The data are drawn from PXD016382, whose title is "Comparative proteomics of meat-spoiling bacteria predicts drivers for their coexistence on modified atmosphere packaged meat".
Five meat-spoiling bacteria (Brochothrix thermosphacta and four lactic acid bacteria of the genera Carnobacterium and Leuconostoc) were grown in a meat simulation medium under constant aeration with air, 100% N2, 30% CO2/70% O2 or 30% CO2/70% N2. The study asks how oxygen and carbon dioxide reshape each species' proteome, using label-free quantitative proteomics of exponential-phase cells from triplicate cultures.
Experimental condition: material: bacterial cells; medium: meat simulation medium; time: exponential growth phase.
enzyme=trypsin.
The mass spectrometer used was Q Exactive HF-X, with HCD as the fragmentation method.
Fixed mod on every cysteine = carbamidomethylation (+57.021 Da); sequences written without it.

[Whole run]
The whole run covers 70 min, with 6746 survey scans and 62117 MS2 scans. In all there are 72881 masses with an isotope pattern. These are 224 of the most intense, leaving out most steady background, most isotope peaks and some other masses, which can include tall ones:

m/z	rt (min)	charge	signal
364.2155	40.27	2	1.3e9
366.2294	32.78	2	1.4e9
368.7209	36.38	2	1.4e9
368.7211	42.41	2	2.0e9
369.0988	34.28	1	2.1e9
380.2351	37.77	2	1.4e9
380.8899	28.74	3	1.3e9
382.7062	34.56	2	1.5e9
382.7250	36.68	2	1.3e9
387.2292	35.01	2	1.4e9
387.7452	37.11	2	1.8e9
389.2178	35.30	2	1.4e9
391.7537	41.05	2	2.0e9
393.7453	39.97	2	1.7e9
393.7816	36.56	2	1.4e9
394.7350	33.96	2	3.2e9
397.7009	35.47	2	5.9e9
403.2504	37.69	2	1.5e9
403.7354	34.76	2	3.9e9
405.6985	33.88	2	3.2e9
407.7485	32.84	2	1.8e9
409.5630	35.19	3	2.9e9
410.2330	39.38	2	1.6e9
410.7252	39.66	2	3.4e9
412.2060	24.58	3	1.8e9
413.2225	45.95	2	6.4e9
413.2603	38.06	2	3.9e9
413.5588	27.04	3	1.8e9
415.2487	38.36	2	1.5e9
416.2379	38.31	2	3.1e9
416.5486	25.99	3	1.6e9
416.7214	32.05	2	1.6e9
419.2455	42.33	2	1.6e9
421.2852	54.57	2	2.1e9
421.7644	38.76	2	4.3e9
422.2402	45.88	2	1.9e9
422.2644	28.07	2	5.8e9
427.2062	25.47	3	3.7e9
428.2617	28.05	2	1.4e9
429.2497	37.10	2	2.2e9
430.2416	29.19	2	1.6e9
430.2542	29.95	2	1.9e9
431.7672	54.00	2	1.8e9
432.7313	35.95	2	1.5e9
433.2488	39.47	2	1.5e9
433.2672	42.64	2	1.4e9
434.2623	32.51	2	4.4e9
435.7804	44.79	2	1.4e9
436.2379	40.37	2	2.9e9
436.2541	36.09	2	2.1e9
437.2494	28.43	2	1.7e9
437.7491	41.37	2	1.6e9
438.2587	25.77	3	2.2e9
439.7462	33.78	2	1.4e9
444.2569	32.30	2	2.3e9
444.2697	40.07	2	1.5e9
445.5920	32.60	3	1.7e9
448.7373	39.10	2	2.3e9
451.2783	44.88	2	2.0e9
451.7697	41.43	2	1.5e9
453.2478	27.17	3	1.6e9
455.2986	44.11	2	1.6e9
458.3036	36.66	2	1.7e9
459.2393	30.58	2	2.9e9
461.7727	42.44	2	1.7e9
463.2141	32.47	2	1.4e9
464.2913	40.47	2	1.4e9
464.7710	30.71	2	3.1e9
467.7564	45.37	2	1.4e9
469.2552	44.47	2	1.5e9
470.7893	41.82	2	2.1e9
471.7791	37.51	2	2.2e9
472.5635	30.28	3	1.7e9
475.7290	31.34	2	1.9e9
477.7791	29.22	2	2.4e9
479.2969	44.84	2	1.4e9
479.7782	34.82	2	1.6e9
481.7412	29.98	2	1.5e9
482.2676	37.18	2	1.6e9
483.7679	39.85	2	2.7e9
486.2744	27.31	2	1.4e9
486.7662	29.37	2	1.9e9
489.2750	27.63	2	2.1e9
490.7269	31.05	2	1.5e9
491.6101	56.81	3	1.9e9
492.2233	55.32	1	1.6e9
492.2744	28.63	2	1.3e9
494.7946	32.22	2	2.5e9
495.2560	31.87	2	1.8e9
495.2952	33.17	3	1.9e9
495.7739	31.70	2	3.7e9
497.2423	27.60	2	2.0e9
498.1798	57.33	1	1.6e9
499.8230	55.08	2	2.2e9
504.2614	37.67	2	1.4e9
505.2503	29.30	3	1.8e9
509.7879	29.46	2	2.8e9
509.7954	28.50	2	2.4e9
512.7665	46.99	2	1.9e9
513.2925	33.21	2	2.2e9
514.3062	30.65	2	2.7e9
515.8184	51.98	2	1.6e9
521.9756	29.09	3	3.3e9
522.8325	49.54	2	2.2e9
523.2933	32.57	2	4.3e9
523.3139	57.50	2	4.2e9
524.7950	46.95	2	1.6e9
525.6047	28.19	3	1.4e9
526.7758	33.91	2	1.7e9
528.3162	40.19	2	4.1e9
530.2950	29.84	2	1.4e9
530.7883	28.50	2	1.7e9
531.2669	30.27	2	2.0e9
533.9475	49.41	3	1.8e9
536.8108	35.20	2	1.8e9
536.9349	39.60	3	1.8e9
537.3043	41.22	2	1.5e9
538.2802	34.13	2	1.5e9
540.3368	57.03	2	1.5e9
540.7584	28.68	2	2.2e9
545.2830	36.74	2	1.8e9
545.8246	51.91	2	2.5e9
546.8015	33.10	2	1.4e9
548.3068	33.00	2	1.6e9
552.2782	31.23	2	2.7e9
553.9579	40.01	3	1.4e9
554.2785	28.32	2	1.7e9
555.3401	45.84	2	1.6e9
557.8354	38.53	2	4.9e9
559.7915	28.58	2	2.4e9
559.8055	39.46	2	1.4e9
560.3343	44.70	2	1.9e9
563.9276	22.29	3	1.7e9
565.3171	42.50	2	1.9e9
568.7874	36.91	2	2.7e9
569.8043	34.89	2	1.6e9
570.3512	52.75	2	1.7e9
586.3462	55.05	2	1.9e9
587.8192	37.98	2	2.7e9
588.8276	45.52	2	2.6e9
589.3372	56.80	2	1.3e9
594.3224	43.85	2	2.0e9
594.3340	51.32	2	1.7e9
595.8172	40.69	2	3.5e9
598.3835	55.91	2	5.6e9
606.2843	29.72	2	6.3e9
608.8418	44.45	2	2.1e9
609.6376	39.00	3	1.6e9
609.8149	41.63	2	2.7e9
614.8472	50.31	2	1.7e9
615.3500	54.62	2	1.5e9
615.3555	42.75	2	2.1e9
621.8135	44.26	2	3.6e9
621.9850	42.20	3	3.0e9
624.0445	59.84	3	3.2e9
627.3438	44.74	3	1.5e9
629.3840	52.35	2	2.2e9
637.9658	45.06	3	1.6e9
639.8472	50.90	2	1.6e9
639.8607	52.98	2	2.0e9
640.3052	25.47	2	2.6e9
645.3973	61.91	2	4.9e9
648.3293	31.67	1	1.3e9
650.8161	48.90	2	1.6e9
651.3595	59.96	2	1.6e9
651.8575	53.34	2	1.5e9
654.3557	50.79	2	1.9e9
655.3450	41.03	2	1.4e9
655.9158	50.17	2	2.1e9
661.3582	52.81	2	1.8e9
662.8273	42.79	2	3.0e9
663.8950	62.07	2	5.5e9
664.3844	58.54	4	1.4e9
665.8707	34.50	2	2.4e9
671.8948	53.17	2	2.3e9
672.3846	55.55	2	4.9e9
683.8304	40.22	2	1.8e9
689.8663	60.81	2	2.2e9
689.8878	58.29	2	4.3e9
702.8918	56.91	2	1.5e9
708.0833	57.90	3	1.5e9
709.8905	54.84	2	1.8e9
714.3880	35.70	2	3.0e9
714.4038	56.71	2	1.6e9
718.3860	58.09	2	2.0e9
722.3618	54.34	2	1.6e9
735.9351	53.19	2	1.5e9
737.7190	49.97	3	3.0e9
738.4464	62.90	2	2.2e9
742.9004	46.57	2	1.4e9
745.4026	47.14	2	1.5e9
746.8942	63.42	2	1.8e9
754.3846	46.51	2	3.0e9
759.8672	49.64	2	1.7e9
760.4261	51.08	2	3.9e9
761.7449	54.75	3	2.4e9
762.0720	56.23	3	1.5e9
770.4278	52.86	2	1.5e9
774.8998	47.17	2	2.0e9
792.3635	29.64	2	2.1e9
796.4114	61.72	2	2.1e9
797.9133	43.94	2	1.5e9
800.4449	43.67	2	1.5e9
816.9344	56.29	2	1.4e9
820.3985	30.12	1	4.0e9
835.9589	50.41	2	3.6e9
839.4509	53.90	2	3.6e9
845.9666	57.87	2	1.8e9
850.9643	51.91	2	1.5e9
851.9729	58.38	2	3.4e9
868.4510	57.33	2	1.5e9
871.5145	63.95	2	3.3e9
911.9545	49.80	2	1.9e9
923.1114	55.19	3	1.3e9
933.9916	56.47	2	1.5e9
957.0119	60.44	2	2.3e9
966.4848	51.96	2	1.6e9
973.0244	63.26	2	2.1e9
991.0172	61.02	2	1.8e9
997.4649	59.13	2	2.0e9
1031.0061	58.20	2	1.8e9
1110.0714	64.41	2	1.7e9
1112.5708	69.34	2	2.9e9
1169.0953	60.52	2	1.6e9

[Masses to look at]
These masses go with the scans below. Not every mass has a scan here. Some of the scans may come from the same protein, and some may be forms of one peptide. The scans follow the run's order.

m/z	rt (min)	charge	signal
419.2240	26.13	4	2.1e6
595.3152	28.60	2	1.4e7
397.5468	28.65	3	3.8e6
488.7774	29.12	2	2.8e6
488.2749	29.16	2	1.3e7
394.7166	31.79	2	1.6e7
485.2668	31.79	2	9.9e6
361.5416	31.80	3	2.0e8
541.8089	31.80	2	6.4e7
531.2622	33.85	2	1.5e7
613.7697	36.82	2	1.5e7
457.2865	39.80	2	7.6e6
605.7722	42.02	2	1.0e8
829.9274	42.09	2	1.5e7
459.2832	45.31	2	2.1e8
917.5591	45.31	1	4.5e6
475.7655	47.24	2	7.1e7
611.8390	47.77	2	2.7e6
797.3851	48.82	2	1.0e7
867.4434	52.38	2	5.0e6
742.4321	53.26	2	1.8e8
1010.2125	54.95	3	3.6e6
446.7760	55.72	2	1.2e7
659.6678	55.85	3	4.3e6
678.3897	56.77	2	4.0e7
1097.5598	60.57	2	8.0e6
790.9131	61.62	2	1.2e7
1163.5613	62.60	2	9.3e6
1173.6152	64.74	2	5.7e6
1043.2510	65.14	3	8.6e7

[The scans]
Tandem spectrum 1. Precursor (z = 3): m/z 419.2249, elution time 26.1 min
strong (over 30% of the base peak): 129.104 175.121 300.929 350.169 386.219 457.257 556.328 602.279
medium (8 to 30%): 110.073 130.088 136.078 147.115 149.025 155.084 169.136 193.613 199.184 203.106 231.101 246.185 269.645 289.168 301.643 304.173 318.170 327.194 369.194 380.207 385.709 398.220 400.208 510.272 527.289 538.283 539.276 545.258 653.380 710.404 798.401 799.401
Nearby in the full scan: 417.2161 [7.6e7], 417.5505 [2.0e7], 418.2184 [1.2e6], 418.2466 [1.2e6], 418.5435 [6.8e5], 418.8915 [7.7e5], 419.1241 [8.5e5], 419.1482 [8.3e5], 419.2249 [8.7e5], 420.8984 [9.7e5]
Assignment: not identified

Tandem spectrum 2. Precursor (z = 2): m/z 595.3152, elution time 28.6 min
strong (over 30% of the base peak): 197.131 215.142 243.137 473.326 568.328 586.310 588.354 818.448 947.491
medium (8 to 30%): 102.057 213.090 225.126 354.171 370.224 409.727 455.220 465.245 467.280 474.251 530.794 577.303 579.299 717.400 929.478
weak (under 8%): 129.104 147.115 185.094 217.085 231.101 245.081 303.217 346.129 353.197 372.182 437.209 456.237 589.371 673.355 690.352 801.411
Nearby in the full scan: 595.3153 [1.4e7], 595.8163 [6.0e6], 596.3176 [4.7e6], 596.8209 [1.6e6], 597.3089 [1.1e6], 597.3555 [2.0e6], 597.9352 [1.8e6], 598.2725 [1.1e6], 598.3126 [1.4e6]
Assignment: ELETEDGLRK (0.99)
Protein: Regulatory protein RecX (recX, A0A7Z8D0J6)
Peak assignments:
102.057 → a1
129.104 → y1-H2O
147.115 → y1
213.090 → int ET-H2O
215.142 → a2
217.085 → int ED-CO
225.126 → b2-H2O
231.101 → int ET
243.137 → b2
245.081 → int ED
303.217 → y2
346.129 → int TED
354.171 → b3-H2O
372.182 → b3
409.727 → y7(2+)
455.220 → b4-H2O
465.245 → y8-H2O(2+)
473.326 → y4
474.251 → y8(2+)
530.794 → y9(2+)
586.310 → p-H2O(2+)
588.354 → y5
717.400 → y6
818.448 → y7
929.478 → y8-H2O
947.491 → y8

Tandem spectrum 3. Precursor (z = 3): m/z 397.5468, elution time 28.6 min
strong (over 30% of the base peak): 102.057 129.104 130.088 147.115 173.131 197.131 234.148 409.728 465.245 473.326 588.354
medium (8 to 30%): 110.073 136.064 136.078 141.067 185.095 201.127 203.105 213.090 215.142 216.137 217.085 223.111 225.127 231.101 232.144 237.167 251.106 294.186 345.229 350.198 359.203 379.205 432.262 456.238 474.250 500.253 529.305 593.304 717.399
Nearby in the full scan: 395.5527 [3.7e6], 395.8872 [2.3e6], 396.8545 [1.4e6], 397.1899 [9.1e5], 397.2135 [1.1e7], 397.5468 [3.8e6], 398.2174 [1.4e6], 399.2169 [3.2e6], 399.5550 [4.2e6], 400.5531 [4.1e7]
Assignment: ELETEDGLRK at M+1 (0.99)
Protein: Regulatory protein RecX (recX, A0A7Z8D0J6)
Peak assignments:
102.057 → a1
129.104 → y1-H2O
130.088 → y1-NH3
147.115 → y1
203.105 → int ET-CO
213.090 → int ET-H2O
215.142 → a2
225.127 → b2-H2O
231.101 → int ET
237.167 → y4(2+)
350.198 → y6-H2O(2+)
359.203 → y6(2+)
409.728 → y7(2+)
465.245 → y8-H2O(2+)
473.326 → y4
474.250 → y8(2+)
588.354 → y5
717.399 → y6

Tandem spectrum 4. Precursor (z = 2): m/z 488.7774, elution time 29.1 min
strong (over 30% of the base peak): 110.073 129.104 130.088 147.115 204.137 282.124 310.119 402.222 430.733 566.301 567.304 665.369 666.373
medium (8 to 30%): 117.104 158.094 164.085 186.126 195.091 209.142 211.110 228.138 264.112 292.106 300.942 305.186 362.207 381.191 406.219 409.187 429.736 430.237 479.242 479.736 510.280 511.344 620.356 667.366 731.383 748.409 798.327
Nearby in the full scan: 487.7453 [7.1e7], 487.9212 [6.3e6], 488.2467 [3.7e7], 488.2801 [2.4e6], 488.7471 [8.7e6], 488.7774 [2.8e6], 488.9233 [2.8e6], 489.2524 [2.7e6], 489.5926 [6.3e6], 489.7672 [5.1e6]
Assignment: unidentified

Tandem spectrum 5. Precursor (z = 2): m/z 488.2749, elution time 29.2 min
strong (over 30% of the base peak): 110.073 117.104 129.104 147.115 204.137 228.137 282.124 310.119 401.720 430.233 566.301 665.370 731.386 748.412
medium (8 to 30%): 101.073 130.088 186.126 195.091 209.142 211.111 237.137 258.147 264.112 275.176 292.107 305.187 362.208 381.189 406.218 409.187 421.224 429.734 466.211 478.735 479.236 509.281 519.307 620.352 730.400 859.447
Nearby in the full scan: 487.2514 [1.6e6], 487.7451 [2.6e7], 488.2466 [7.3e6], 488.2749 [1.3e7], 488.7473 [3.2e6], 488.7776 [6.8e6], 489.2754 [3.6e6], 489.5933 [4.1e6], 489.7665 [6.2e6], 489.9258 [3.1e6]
Assignment: VQQTLMQK (0.99)
Protein: Regulatory protein RecX (recX, A0A7Z8D0J6)
Peak assignments:
101.073 → Imm-Q
129.104 → y1-H2O
130.088 → y1-NH3
147.115 → y1
211.111 → b2-NH3
228.137 → b2
258.147 → y2-NH3
275.176 → y2
406.218 → y3
429.734 → y7-H2O(2+)
519.307 → y4
620.352 → y5
730.400 → y6-H2O
731.386 → y6-NH3
748.412 → y6
859.447 → y7-NH3

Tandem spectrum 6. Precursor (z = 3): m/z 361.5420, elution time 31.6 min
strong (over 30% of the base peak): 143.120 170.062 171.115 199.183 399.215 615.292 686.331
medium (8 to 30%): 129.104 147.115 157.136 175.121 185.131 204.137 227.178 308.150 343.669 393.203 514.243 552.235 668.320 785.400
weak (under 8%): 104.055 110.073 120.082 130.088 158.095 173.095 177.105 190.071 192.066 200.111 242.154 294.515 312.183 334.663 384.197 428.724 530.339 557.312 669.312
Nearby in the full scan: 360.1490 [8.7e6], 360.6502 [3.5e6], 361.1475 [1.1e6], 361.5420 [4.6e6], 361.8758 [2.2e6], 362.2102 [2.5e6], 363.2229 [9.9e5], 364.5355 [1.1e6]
Assignment: LLAVATDSHR (0.99)
Protein: Beta sliding clamp (dnaN, A0AAW8RG30)
Peak assignments:
110.073 → Imm-H
143.120 → int AV-CO
157.136 → int LA-CO
158.095 → y1-NH3
171.115 → int AV
173.095 → int AT
175.121 → y1
185.131 → int LA
199.183 → a2
200.111 → y3(2+)
227.178 → b2
242.154 → int AVA
308.150 → y5(2+)
312.183 → y2
334.663 → y6-H2O(2+)
343.669 → y6(2+)
384.197 → y7-H2O(2+)
393.203 → y7(2+)
399.215 → y3
428.724 → y8(2+)
514.243 → y4
615.292 → y5
668.320 → y6-H2O
686.331 → y6
785.400 → y7

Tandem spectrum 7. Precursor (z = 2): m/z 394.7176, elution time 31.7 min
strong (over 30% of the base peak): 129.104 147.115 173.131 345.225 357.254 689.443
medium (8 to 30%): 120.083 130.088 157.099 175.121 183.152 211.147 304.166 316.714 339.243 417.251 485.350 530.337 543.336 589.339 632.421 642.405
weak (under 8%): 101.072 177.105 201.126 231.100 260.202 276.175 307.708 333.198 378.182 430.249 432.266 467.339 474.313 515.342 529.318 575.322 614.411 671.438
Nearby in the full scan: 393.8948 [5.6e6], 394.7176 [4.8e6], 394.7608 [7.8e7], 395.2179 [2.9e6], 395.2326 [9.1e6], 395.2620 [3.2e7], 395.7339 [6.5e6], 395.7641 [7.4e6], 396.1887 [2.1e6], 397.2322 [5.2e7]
Assignment: unidentified

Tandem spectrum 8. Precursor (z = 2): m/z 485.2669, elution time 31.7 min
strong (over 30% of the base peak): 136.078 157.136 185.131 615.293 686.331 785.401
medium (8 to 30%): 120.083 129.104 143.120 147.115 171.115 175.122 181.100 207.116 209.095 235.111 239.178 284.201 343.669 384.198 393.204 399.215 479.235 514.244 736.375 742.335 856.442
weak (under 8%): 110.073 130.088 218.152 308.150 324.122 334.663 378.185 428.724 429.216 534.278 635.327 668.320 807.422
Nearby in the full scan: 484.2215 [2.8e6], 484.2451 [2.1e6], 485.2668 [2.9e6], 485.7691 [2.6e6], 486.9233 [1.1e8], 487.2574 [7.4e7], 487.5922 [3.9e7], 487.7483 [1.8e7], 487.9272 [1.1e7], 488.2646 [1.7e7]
Compared with scan 6, this peptide measures about 113.08 Da lighter. The two peak together, so the shorter may have broken off the longer in the ion source. Recurring here: scan 6's y4, y5, y5(2+), y6, y6(2+), y7, y7(2+) and y8(2+).
Assignment: LAVATDSHR (0.99)
Protein: Beta sliding clamp (dnaN, A0AAW8RG30)
Peak assignments:
110.073 → Imm-H
143.120 → int AV-CO
157.136 → a2
171.115 → int AV
175.122 → y1
185.131 → b2
284.201 → b3
308.150 → y5(2+)
334.663 → y6-H2O(2+)
343.669 → y6(2+)
384.198 → y7-H2O(2+)
393.204 → y7(2+)
399.215 → y3
428.724 → y8(2+)
514.244 → y4
615.293 → y5
668.320 → y6-H2O
686.331 → y6
785.401 → y7
856.442 → y8

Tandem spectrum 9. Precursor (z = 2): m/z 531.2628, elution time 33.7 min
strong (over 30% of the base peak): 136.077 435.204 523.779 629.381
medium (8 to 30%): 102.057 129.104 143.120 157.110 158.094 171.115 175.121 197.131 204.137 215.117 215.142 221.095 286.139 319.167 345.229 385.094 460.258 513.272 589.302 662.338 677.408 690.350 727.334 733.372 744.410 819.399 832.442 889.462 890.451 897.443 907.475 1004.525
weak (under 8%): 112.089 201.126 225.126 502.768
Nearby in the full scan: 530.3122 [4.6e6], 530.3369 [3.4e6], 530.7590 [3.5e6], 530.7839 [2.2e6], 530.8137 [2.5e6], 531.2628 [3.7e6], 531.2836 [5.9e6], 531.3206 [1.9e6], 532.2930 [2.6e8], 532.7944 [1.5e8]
Against scan 2, the neutral mass is about 128.10 Da lighter. Moved by the same mass: scan 2's y4 to 345.229 (y3 here), y5 to 460.258 (y4 here), y6 to 589.302 (y5 here), y7 to 690.350 (y6 here), y8 to 819.399 (y7 here).
Assignment: ELETEDGLR (0.90)
Protein: Regulatory protein RecX (recX, A0A7Z8D0J6)
Peak assignments:
102.057 → a1
112.089 → Imm-R-NH3
157.110 → y1-H2O
158.094 → y1-NH3
175.121 → y1
215.142 → a2
225.126 → b2-H2O
345.229 → y3
460.258 → y4
589.302 → y5
690.350 → y6
819.399 → y7

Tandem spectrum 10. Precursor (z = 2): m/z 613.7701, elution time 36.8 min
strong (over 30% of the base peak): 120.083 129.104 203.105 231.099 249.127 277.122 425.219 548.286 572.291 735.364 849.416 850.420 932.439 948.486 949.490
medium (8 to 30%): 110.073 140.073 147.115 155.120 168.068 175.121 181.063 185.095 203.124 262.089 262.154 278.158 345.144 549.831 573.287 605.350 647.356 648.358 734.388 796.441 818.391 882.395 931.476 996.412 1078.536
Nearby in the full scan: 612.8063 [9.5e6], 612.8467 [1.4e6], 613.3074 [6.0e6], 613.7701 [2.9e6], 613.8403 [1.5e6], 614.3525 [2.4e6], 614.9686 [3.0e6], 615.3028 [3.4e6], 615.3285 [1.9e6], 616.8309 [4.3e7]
Assignment: TENM(+15.99)YFYSR (0.99)
Protein: Beta sliding clamp (dnaN, A0AAW8RG30)
Peak assignments:
120.083 → Imm-F
175.121 → y1
203.105 → a2
231.099 → b2
262.154 → y2
345.144 → b3
425.219 → y3
572.291 → y4
735.364 → y5
818.391 → y6-CH4SO
882.395 → y6
932.439 → y7-CH4SO
Further peaks fit a co-eluting peptide: FEVDSVSQTGR, charge 2, m/z 612.80; its peaks: b2 277.122, y5 548.286, y6 647.356, y7 734.388, y8 849.416, y9 948.486

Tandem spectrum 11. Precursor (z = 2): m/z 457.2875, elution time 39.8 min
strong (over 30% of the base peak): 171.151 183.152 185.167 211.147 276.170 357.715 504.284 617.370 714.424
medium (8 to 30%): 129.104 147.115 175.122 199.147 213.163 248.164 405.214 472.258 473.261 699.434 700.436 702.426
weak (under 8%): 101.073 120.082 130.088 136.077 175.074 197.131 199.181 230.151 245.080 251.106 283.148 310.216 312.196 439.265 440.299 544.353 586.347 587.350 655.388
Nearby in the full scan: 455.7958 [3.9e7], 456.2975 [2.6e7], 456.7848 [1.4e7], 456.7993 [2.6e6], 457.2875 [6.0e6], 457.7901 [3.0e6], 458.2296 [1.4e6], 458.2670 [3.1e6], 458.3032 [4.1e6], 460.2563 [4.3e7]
Assignment: VVPLVETR at M+1 (0.90)
Protein: Alcohol dehydrogenase (adhP, A0A2R7ZZ46)
Peak assignments:
171.151 → a2
175.122 → y1
183.152 → int PL-CO
185.167 → int LV-CO
197.131 → int VP
199.147 → b2
211.147 → int PL
213.163 → int LV
276.170 → y2
310.216 → int VPL
357.715 → y6(2+)
405.214 → y3
504.284 → y4
617.370 → y5
714.424 → y6

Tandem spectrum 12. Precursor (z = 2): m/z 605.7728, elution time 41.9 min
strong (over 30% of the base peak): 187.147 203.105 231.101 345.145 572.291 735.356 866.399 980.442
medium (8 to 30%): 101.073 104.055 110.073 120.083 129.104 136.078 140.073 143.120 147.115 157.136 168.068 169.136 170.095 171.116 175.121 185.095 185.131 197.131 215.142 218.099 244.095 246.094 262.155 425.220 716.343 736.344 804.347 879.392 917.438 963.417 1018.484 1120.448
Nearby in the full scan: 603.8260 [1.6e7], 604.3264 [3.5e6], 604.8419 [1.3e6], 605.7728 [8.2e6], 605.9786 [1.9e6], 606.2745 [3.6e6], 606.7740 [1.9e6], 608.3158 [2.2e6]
Compared with scan 10, this peptide measures about 15.99 Da lighter. Shared peaks include scan 10's b2, b3, y1, y2, y3, y4 and y5. Moved by the same mass: scan 10's y6 to 866.399.
Assignment: TENMYFYSR (0.99)
Protein: Beta sliding clamp (dnaN, A0AAW8RG30)
Peak assignments:
104.055 → Imm-M
120.083 → Imm-F
136.078 → Imm-Y
175.121 → y1
203.105 → a2
218.099 → int NM-CO
231.101 → b2
244.095 → int EN
246.094 → int NM
262.155 → y2
345.145 → b3
425.220 → y3
572.291 → y4
735.356 → y5
866.399 → y6
963.417 → y7-NH3
980.442 → y7

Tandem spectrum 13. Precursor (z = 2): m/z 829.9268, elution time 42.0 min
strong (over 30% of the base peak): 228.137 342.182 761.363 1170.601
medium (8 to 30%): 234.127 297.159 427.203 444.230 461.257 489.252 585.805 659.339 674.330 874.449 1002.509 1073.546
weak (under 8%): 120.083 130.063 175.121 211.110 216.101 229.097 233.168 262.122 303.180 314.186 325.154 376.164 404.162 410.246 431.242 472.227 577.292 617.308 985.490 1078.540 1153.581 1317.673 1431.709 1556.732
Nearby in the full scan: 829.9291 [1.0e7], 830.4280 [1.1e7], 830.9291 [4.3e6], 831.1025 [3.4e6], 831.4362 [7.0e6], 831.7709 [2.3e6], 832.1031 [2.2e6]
Assignment: LNNFPAQLSGGEQQR (0.99)
Protein: ABC transporter ATP-binding protein (MX635_03455, A0AAW8R8Q8)
Peak assignments:
120.083 → Imm-F
175.121 → y1
211.110 → b2-NH3
228.137 → b2
229.097 → int NN
234.127 → int NF-CO
262.122 → int NF
297.159 → int PAQ
303.180 → y2
314.186 → a3
325.154 → b3-NH3
342.182 → b3
376.164 → int NNF
410.246 → int PAQL
431.242 → y3
444.230 → int FPAQ
461.257 → a4
472.227 → b4-NH3
489.252 → b4
577.292 → y11-NH3(2+)
585.805 → y11(2+)
617.308 → y5
659.339 → y12(2+)
674.330 → y6
761.363 → y7
874.449 → y8
985.490 → y9-NH3
1002.509 → y9
1073.546 → y10
1153.581 → y11-NH3
1170.601 → y11
1317.673 → y12
1431.709 → y13

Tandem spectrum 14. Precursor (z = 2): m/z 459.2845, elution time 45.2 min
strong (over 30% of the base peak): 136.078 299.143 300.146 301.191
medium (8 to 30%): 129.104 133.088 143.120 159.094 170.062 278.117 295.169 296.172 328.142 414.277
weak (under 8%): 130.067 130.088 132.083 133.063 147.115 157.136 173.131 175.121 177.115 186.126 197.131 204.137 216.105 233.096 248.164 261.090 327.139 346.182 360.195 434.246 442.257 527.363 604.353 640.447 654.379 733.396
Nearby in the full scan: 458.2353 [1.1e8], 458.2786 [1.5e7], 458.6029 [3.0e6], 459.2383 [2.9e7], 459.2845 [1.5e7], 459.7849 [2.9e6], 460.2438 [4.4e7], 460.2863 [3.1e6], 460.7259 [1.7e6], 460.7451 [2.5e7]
Assignment: YNIIIPGK (0.99)
Protein: Beta sliding clamp (dnaN, A0AAW8RG30)
Peak assignments:
129.104 → y1-H2O
130.088 → y1-NH3
136.078 → Imm-Y
147.115 → y1
186.126 → y2-H2O
204.137 → y2
261.090 → b2-NH3
278.117 → b2
301.191 → y3
414.277 → y4
527.363 → y5
640.447 → y6

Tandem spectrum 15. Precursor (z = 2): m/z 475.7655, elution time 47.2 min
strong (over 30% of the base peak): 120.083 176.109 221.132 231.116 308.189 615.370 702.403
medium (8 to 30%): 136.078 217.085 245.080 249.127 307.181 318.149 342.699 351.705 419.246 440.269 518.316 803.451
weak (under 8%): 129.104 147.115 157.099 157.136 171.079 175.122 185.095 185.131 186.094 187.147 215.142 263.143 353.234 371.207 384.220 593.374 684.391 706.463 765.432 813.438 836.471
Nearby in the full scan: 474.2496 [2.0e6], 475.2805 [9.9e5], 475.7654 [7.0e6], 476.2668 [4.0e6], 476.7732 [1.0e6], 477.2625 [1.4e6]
Assignment: FTSPVRPF (0.99)
Protein: Beta sliding clamp (dnaN, A0AAW8RG30)
Peak assignments:
120.083 → Imm-F
157.099 → int SP-CO
185.095 → int SP
221.132 → a2
231.116 → b2-H2O
249.127 → b2
263.143 → y2
308.189 → y5(2+)
318.149 → b3-H2O
342.699 → y6-H2O(2+)
351.705 → y6(2+)
353.234 → int PVR
384.220 → b7-H2O(2+)
419.246 → y3
440.269 → int SPVR
518.316 → y4
615.370 → y5
684.391 → y6-H2O
702.403 → y6
803.451 → y7

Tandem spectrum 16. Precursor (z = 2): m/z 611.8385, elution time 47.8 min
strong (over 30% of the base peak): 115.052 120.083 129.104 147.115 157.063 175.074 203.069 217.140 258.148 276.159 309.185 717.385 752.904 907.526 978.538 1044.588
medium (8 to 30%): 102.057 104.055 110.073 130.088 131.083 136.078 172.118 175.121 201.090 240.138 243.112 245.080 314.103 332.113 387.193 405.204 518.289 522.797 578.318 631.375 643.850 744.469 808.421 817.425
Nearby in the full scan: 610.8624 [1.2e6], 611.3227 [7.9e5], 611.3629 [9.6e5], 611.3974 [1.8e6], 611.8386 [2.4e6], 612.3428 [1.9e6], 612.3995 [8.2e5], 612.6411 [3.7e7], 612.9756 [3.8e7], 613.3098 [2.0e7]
Assignment: MITENQVLFK (0.35) or anything else (0.65)
Protein: Beta sliding clamp (dnaN, A0AAW8RG30), if the peptide is right
Peak assignments:
104.055 → Imm-M
120.083 → Imm-F
130.088 → y1-NH3
147.115 → y1
217.140 → a2
309.185 → y5-NH3(2+)
978.538 → y8

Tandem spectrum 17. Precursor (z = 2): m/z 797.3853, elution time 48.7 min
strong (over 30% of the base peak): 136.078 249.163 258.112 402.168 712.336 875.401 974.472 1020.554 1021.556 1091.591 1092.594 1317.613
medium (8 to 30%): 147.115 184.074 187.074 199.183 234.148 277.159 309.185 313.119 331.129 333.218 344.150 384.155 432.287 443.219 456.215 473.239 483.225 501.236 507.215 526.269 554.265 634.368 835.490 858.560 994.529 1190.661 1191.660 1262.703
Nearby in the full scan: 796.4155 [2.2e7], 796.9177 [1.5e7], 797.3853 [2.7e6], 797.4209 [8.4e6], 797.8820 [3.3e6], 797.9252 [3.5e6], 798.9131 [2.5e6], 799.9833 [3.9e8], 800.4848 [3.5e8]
Assignment: YIDDLVYGESYTR (0.99)
Protein: Regulatory protein RecX (recX, A0A7Z8D0J6)
Peak assignments:
136.078 → Imm-Y
249.163 → a2
277.159 → b2
344.150 → int IDD
443.219 → int DDLV
507.215 → b4
526.269 → y4
712.336 → y6
875.401 → y7
974.472 → y8
1317.613 → y11
Further peaks fit a co-eluting peptide: GSGEAVAGETVAMVVSK, charge 2, m/z 796.42; its peaks: y1 147.115, y2 234.148, b4 331.129, y3 333.218, b5 402.168, y4 432.287, b6 501.236, y6 634.368, y10 1020.554, y11 1091.591, y12 1190.661

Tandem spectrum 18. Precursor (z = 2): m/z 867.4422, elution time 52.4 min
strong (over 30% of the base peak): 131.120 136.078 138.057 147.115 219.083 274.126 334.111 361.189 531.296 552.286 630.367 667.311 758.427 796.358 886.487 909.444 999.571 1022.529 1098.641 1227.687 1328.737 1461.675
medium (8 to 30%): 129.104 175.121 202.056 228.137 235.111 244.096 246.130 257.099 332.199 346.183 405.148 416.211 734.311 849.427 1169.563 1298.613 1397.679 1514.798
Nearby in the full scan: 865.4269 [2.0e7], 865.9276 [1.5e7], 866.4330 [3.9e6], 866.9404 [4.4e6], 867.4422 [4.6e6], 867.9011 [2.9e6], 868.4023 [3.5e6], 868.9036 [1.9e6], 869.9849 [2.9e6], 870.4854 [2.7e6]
Assignment: AM(+15.99)DATEVLQQVGLGER at M+1 (0.99)
Protein: ABC transporter ATP-binding protein (MX635_03455, A0AAW8R8Q8)
Peak assignments:
175.121 → y1
219.083 → b2
228.137 → int QV
334.111 → b3
361.189 → y3
405.148 → b4
531.296 → y5
630.367 → y6
734.311 → b7
758.427 → y7
886.487 → y8
999.571 → y9
1098.641 → y10
1227.687 → y11
1328.737 → y12
1514.798 → y14

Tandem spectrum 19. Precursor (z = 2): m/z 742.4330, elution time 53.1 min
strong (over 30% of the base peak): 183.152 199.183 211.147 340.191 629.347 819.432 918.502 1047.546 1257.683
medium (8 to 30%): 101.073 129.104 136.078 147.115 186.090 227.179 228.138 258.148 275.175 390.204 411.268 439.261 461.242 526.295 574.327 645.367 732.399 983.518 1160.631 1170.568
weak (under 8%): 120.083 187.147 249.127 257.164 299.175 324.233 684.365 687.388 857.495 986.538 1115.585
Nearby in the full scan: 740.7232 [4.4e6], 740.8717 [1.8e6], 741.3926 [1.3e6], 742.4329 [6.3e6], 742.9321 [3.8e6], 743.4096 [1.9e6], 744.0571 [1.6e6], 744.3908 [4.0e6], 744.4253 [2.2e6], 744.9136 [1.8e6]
Assignment: IIPLEVSSALADQK (0.99)
Protein: Beta sliding clamp (dnaN, A0AAW8RG30)
Peak assignments:
101.073 → Imm-Q
129.104 → y1-H2O
147.115 → y1
183.152 → int IP-CO
199.183 → a2
211.147 → int IP
227.179 → b2
257.164 → y2-H2O
258.148 → y2-NH3
275.175 → y2
324.233 → b3
340.191 → int PLE
390.204 → y3
439.261 → int PLEV
461.242 → y4
526.295 → int PLEVS
574.327 → y5
629.347 → y12(2+)
645.367 → y6
732.399 → y7
819.432 → y8
918.502 → y9
1047.546 → y10
1160.631 → y11
1257.683 → y12

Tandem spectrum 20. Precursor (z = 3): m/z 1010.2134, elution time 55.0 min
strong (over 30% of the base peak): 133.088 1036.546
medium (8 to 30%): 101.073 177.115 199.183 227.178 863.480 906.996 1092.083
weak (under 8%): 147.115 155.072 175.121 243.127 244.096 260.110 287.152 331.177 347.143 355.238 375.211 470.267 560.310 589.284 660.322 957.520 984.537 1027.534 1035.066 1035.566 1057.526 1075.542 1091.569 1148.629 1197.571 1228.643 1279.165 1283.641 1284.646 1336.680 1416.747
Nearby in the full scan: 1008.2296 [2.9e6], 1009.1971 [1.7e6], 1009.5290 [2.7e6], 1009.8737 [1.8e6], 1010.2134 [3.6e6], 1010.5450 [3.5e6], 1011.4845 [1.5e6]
Assignment: LLQDTCIN(+0.98)TGTTVIVITHNSAIAPMADR at M+2 (0.50) or LLQDTCINTGTTVIVITHN(+0.98)SAIAPMADR at M+2 (0.35) or anything else (0.15)
Protein: ABC transporter ATP-binding protein (MX635_03455, A0AAW8R8Q8)
Peak assignments, taking the likeliest candidate:
101.073 → Imm-Q
175.121 → y1
199.183 → a2
227.178 → b2
355.238 → b3
470.267 → b4
589.284 → y5
660.322 → y6
1228.643 → y23(2+)
1279.165 → y24(2+)
1283.641 → y12
1284.646 → y12 M+1
1336.680 → y25(2+)

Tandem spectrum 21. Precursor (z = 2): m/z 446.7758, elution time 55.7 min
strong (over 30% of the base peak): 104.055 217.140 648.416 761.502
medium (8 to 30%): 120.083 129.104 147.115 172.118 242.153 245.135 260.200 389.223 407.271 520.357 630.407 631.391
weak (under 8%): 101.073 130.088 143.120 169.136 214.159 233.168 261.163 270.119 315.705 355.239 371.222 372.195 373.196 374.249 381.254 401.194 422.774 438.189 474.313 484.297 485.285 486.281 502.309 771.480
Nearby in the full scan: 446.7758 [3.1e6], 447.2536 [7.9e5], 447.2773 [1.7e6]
Assignment: MLQLFLK (0.99)
Protein: YdiK family protein (MX635_07860, A0AAW8R9H2)
Peak assignments:
101.073 → Imm-Q
104.055 → Imm-M
120.083 → Imm-F
129.104 → y1-H2O
130.088 → y1-NH3
147.115 → y1
214.159 → int LQ-CO
217.140 → a2
233.168 → int LF-CO
242.153 → int LQ
245.135 → b2
260.200 → y2
261.163 → int LF
355.239 → int LQL
373.196 → b3
374.249 → int LFL
381.254 → y6(2+)
389.223 → int QLF
407.271 → y3
486.281 → b4
502.309 → int LQLF
520.357 → y4
631.391 → y5-NH3
648.416 → y5
761.502 → y6

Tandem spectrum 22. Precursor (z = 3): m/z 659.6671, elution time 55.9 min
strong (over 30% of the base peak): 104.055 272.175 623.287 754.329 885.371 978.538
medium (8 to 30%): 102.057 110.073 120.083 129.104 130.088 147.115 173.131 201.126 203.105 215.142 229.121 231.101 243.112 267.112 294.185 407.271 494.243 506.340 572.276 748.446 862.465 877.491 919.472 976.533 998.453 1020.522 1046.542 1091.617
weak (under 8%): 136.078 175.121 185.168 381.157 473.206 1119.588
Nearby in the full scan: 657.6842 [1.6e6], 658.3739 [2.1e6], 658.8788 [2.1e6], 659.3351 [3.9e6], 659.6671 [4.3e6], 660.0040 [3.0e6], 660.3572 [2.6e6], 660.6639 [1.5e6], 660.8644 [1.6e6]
Assignment: HENIEMMITENQVLFK at M+1 (0.99)
Protein: Beta sliding clamp (dnaN, A0AAW8RG30)
Peak assignments:
102.057 → Imm-E
104.055 → Imm-M
110.073 → Imm-H
120.083 → Imm-F
129.104 → y1-H2O
130.088 → y1-NH3
147.115 → y1
203.105 → int TE-CO
215.142 → int IT
231.101 → int TE
243.112 → int NQ
267.112 → b2
294.185 → y2
381.157 → b3
407.271 → y3
473.206 → int TENQ
494.243 → b4
506.340 → y4
623.287 → b5
748.446 → y6
754.329 → b6
877.491 → y7
885.371 → b7
978.538 → y8
998.453 → b8
1091.617 → y9

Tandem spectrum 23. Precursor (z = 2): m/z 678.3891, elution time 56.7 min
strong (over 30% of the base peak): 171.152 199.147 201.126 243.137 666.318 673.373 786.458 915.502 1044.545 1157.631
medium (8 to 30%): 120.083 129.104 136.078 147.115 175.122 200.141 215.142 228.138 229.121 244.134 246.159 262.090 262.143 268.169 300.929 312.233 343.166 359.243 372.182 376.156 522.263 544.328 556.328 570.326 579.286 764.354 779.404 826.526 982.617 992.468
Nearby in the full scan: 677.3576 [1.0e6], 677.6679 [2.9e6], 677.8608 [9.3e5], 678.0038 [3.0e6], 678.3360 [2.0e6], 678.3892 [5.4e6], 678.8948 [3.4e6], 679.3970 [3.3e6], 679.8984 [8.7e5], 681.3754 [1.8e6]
Assignment: VVLEEIENAIAR (0.99)
Protein: DUF3006 domain-containing protein (CKN69_08100, A0A2R7ZZB7)
Peak assignments:
171.152 → a2
175.122 → y1
199.147 → b2
215.142 → int LE-CO
243.137 → int LE
246.159 → y2
312.233 → b3
359.243 → y3
372.182 → int LEE
544.328 → y5
570.326 → b5
673.373 → y6
786.458 → y7
915.502 → y8
1044.545 → y9
1157.631 → y10

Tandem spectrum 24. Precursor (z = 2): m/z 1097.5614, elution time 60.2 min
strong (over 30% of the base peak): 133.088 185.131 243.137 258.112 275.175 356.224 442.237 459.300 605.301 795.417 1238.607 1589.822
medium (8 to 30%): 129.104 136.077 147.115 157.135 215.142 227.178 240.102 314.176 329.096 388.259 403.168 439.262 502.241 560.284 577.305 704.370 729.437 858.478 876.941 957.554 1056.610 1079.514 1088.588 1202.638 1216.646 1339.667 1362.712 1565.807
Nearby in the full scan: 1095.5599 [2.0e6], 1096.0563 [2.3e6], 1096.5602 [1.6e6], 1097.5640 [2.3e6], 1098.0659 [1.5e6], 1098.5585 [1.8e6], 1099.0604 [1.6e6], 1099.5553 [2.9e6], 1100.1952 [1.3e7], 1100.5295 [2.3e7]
Assignment: ALEQYPFEQMVENGVAIGAK (0.99)
Protein: Regulatory protein RecX (recX, A0A7Z8D0J6)
Peak assignments:
129.104 → y1-H2O
136.077 → Imm-Y
147.115 → y1
157.135 → a2
185.131 → b2
215.142 → int LE-CO
240.102 → int EQ-H2O
243.137 → int LE
258.112 → int EQ
275.175 → y3
314.176 → b3
388.259 → y4
442.237 → b4
459.300 → y5
577.305 → a5
605.301 → b5
729.437 → y8
795.417 → y15(2+)
858.478 → y9
876.941 → y16(2+)
957.554 → y10
1088.588 → y11
1216.646 → y12
1589.822 → y15

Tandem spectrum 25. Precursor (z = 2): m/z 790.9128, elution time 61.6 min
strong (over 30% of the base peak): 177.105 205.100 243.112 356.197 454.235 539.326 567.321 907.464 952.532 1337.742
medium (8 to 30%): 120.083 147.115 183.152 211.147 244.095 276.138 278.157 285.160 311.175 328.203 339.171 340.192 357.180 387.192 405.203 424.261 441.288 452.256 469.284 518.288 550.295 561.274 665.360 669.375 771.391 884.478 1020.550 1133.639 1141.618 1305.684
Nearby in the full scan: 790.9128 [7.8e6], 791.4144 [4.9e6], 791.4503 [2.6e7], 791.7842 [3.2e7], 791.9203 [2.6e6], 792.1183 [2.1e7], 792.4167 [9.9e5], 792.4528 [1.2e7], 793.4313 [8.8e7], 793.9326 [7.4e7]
Assignment: GFAGDLINQFIEEK (0.99)
Protein: Regulatory protein RecX (recX, A0A7Z8D0J6)
Peak assignments:
120.083 → Imm-F
147.115 → y1
177.105 → a2
205.100 → b2
244.095 → int AGD
276.138 → b3
356.197 → int INQ
357.180 → int AGDL
387.192 → y3-H2O
405.203 → y3
454.235 → y7(2+)
469.284 → int LINQ
518.288 → y4
561.274 → b6
567.321 → y9(2+)
665.360 → y5
907.464 → y7
1020.550 → y8
1133.639 → y9
1305.684 → y11

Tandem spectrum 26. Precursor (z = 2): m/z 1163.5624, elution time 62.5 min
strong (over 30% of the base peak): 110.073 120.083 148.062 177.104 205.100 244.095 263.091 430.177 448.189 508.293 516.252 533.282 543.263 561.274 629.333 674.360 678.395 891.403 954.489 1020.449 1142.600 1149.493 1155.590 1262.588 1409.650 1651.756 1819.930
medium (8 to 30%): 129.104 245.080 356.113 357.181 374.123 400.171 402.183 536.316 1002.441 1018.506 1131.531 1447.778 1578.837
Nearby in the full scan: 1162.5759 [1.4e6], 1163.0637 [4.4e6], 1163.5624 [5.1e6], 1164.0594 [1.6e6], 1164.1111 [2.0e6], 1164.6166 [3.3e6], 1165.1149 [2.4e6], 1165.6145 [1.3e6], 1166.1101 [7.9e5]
Assignment: GFAGDLINQFIEEKELEEDE at M+1 (0.99)
Protein: Regulatory protein RecX (recX, A0A7Z8D0J6)
Peak assignments:
120.083 → Imm-F
148.062 → y1
177.104 → a2
205.100 → b2
244.095 → int AGD
245.080 → y2-H2O
263.091 → y2
357.181 → int AGDL
374.123 → y3-H2O
430.177 → b5-H2O
448.189 → b5
533.282 → a6
543.263 → b6-H2O
561.274 → b6
674.360 → b7
891.403 → y7
1002.441 → y8-H2O
1020.449 → y8
1149.493 → y9
1262.588 → y10
1409.650 → y11
1651.756 → y13

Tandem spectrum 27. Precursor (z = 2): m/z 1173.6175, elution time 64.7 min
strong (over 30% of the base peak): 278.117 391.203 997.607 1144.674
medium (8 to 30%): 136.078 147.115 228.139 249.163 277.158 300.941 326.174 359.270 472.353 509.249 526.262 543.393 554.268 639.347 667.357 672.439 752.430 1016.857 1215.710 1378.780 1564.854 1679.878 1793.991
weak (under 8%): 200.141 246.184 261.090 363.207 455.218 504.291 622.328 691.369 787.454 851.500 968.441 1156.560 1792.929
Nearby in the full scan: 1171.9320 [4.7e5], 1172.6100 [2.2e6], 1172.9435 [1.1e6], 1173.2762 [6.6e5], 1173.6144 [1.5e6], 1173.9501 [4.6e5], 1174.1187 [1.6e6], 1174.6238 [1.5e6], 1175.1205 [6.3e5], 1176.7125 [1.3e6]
Assignment: YNIYLDGEYAFPIDEAILVK (0.99)
Protein: Regulatory protein RecX (recX, A0A7Z8D0J6)
Peak assignments:
136.078 → Imm-Y
147.115 → y1
200.141 → int NI-CO
228.139 → int NI
246.184 → y2
249.163 → int IY-CO
261.090 → b2-NH3
277.158 → int IY
278.117 → b2
326.174 → int PID
359.270 → y3
363.207 → a3
391.203 → b3
455.218 → int PIDE
472.353 → y4
504.291 → int NIYL
543.393 → y5
554.268 → b4
639.347 → int PIDEAI
667.357 → b5
672.439 → y6
968.441 → b8
997.607 → y9
1144.674 → y10
1215.710 → y11
1378.780 → y12
1564.854 → y14
1679.878 → y15

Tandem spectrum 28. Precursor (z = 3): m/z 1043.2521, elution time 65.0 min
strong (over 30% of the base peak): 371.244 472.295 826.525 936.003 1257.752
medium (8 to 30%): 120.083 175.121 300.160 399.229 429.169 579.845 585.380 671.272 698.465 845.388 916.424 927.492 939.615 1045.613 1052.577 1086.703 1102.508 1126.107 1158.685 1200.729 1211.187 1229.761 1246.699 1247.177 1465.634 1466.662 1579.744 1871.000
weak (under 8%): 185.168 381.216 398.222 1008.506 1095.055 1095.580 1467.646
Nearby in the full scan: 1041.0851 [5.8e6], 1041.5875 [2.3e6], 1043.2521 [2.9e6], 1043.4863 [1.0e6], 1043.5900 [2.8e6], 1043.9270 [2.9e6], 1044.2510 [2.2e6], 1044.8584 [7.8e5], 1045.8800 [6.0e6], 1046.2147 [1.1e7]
Assignment: FTSPVRPFILVPSEDNQNFIQLITPVR (0.90)
Protein: Beta sliding clamp (dnaN, A0AAW8RG30)
Peak assignments:
120.083 → Imm-F
175.121 → y1
371.244 → y3
429.169 → int PSED
472.295 → y4
579.845 → b10(2+)
585.380 → y5
671.272 → int PSEDNQ
698.465 → y6
826.525 → y7
927.492 → y16-NH3(2+)
936.003 → y16(2+)
939.615 → y8
1158.685 → b10
1200.729 → y10
1229.761 → a11
1257.752 → b11
1871.000 → y16

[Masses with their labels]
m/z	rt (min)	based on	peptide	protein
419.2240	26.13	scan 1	not assigned	-
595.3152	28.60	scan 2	ELETEDGLRK	recX
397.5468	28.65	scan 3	ELETEDGLRK at M+1	recX
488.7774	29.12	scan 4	not assigned	-
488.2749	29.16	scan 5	VQQTLMQK	recX
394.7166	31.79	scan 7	not assigned	-
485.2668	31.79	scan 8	LAVATDSHR	dnaN
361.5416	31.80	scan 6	LLAVATDSHR	dnaN
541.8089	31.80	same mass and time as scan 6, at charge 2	LLAVATDSHR	dnaN
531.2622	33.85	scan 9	ELETEDGLR	recX
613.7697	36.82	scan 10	TENM(+15.99)YFYSR	dnaN
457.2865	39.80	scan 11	VVPLVETR at M+1	adhP
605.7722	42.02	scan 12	TENMYFYSR	dnaN
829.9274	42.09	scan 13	LNNFPAQLSGGEQQR	ABC transporter ATP-binding protein (A0AAW8R8Q8)
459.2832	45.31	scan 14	YNIIIPGK	dnaN
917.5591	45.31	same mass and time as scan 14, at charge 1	YNIIIPGK	dnaN
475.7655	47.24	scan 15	FTSPVRPF	dnaN
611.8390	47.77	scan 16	MITENQVLFK (only a guess)	dnaN, if the peptide is right
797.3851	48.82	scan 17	YIDDLVYGESYTR	recX
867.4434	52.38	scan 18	AM(+15.99)DATEVLQQVGLGER at M+1	ABC transporter ATP-binding protein (A0AAW8R8Q8)
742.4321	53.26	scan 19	IIPLEVSSALADQK	dnaN
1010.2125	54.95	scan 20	LLQDTCIN(+0.98)TGTTVIVITHNSAIAPMADR at M+2 (uncertain)	ABC transporter ATP-binding protein (A0AAW8R8Q8)
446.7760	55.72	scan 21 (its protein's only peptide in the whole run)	MLQLFLK	YdiK family protein (A0AAW8R9H2) (rests on one peptide)
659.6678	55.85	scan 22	HENIEMMITENQVLFK at M+1	dnaN
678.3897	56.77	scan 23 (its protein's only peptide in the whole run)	VVLEEIENAIAR	DUF3006 domain-containing protein (A0A2R7ZZB7) (rests on one peptide)
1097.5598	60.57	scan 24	ALEQYPFEQMVENGVAIGAK	recX
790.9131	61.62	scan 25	GFAGDLINQFIEEK	recX
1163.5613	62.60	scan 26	GFAGDLINQFIEEKELEEDE at M+1	recX
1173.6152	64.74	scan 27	YNIYLDGEYAFPIDEAILVK	recX
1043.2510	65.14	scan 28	FTSPVRPFILVPSEDNQNFIQLITPVR	dnaN

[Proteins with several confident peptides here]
- Scans 2, 3, 5, 9, 17, 24, 25, 26 and 27: 8 peptides of Regulatory protein RecX (recX, A0A7Z8D0J6). These scans cover residues 28-47, 63-72, 117-129, 159-178, 195-202 and 260-279 of its 279 residues.
- Scans 6, 8, 10, 12, 14, 15, 19, 22 and 28: 8 peptides of Beta sliding clamp (dnaN, A0AAW8RG30). These scans cover residues 173-182, 187-208, 221-245 and 352-378 of its 380 residues. Scan 16 may belong here too.
- Scans 13, 18 and 20: 3 peptides of ABC transporter ATP-binding protein (MX635_03455, A0AAW8R8Q8). These scans cover residues 116-146 and 180-207 of its 233 residues.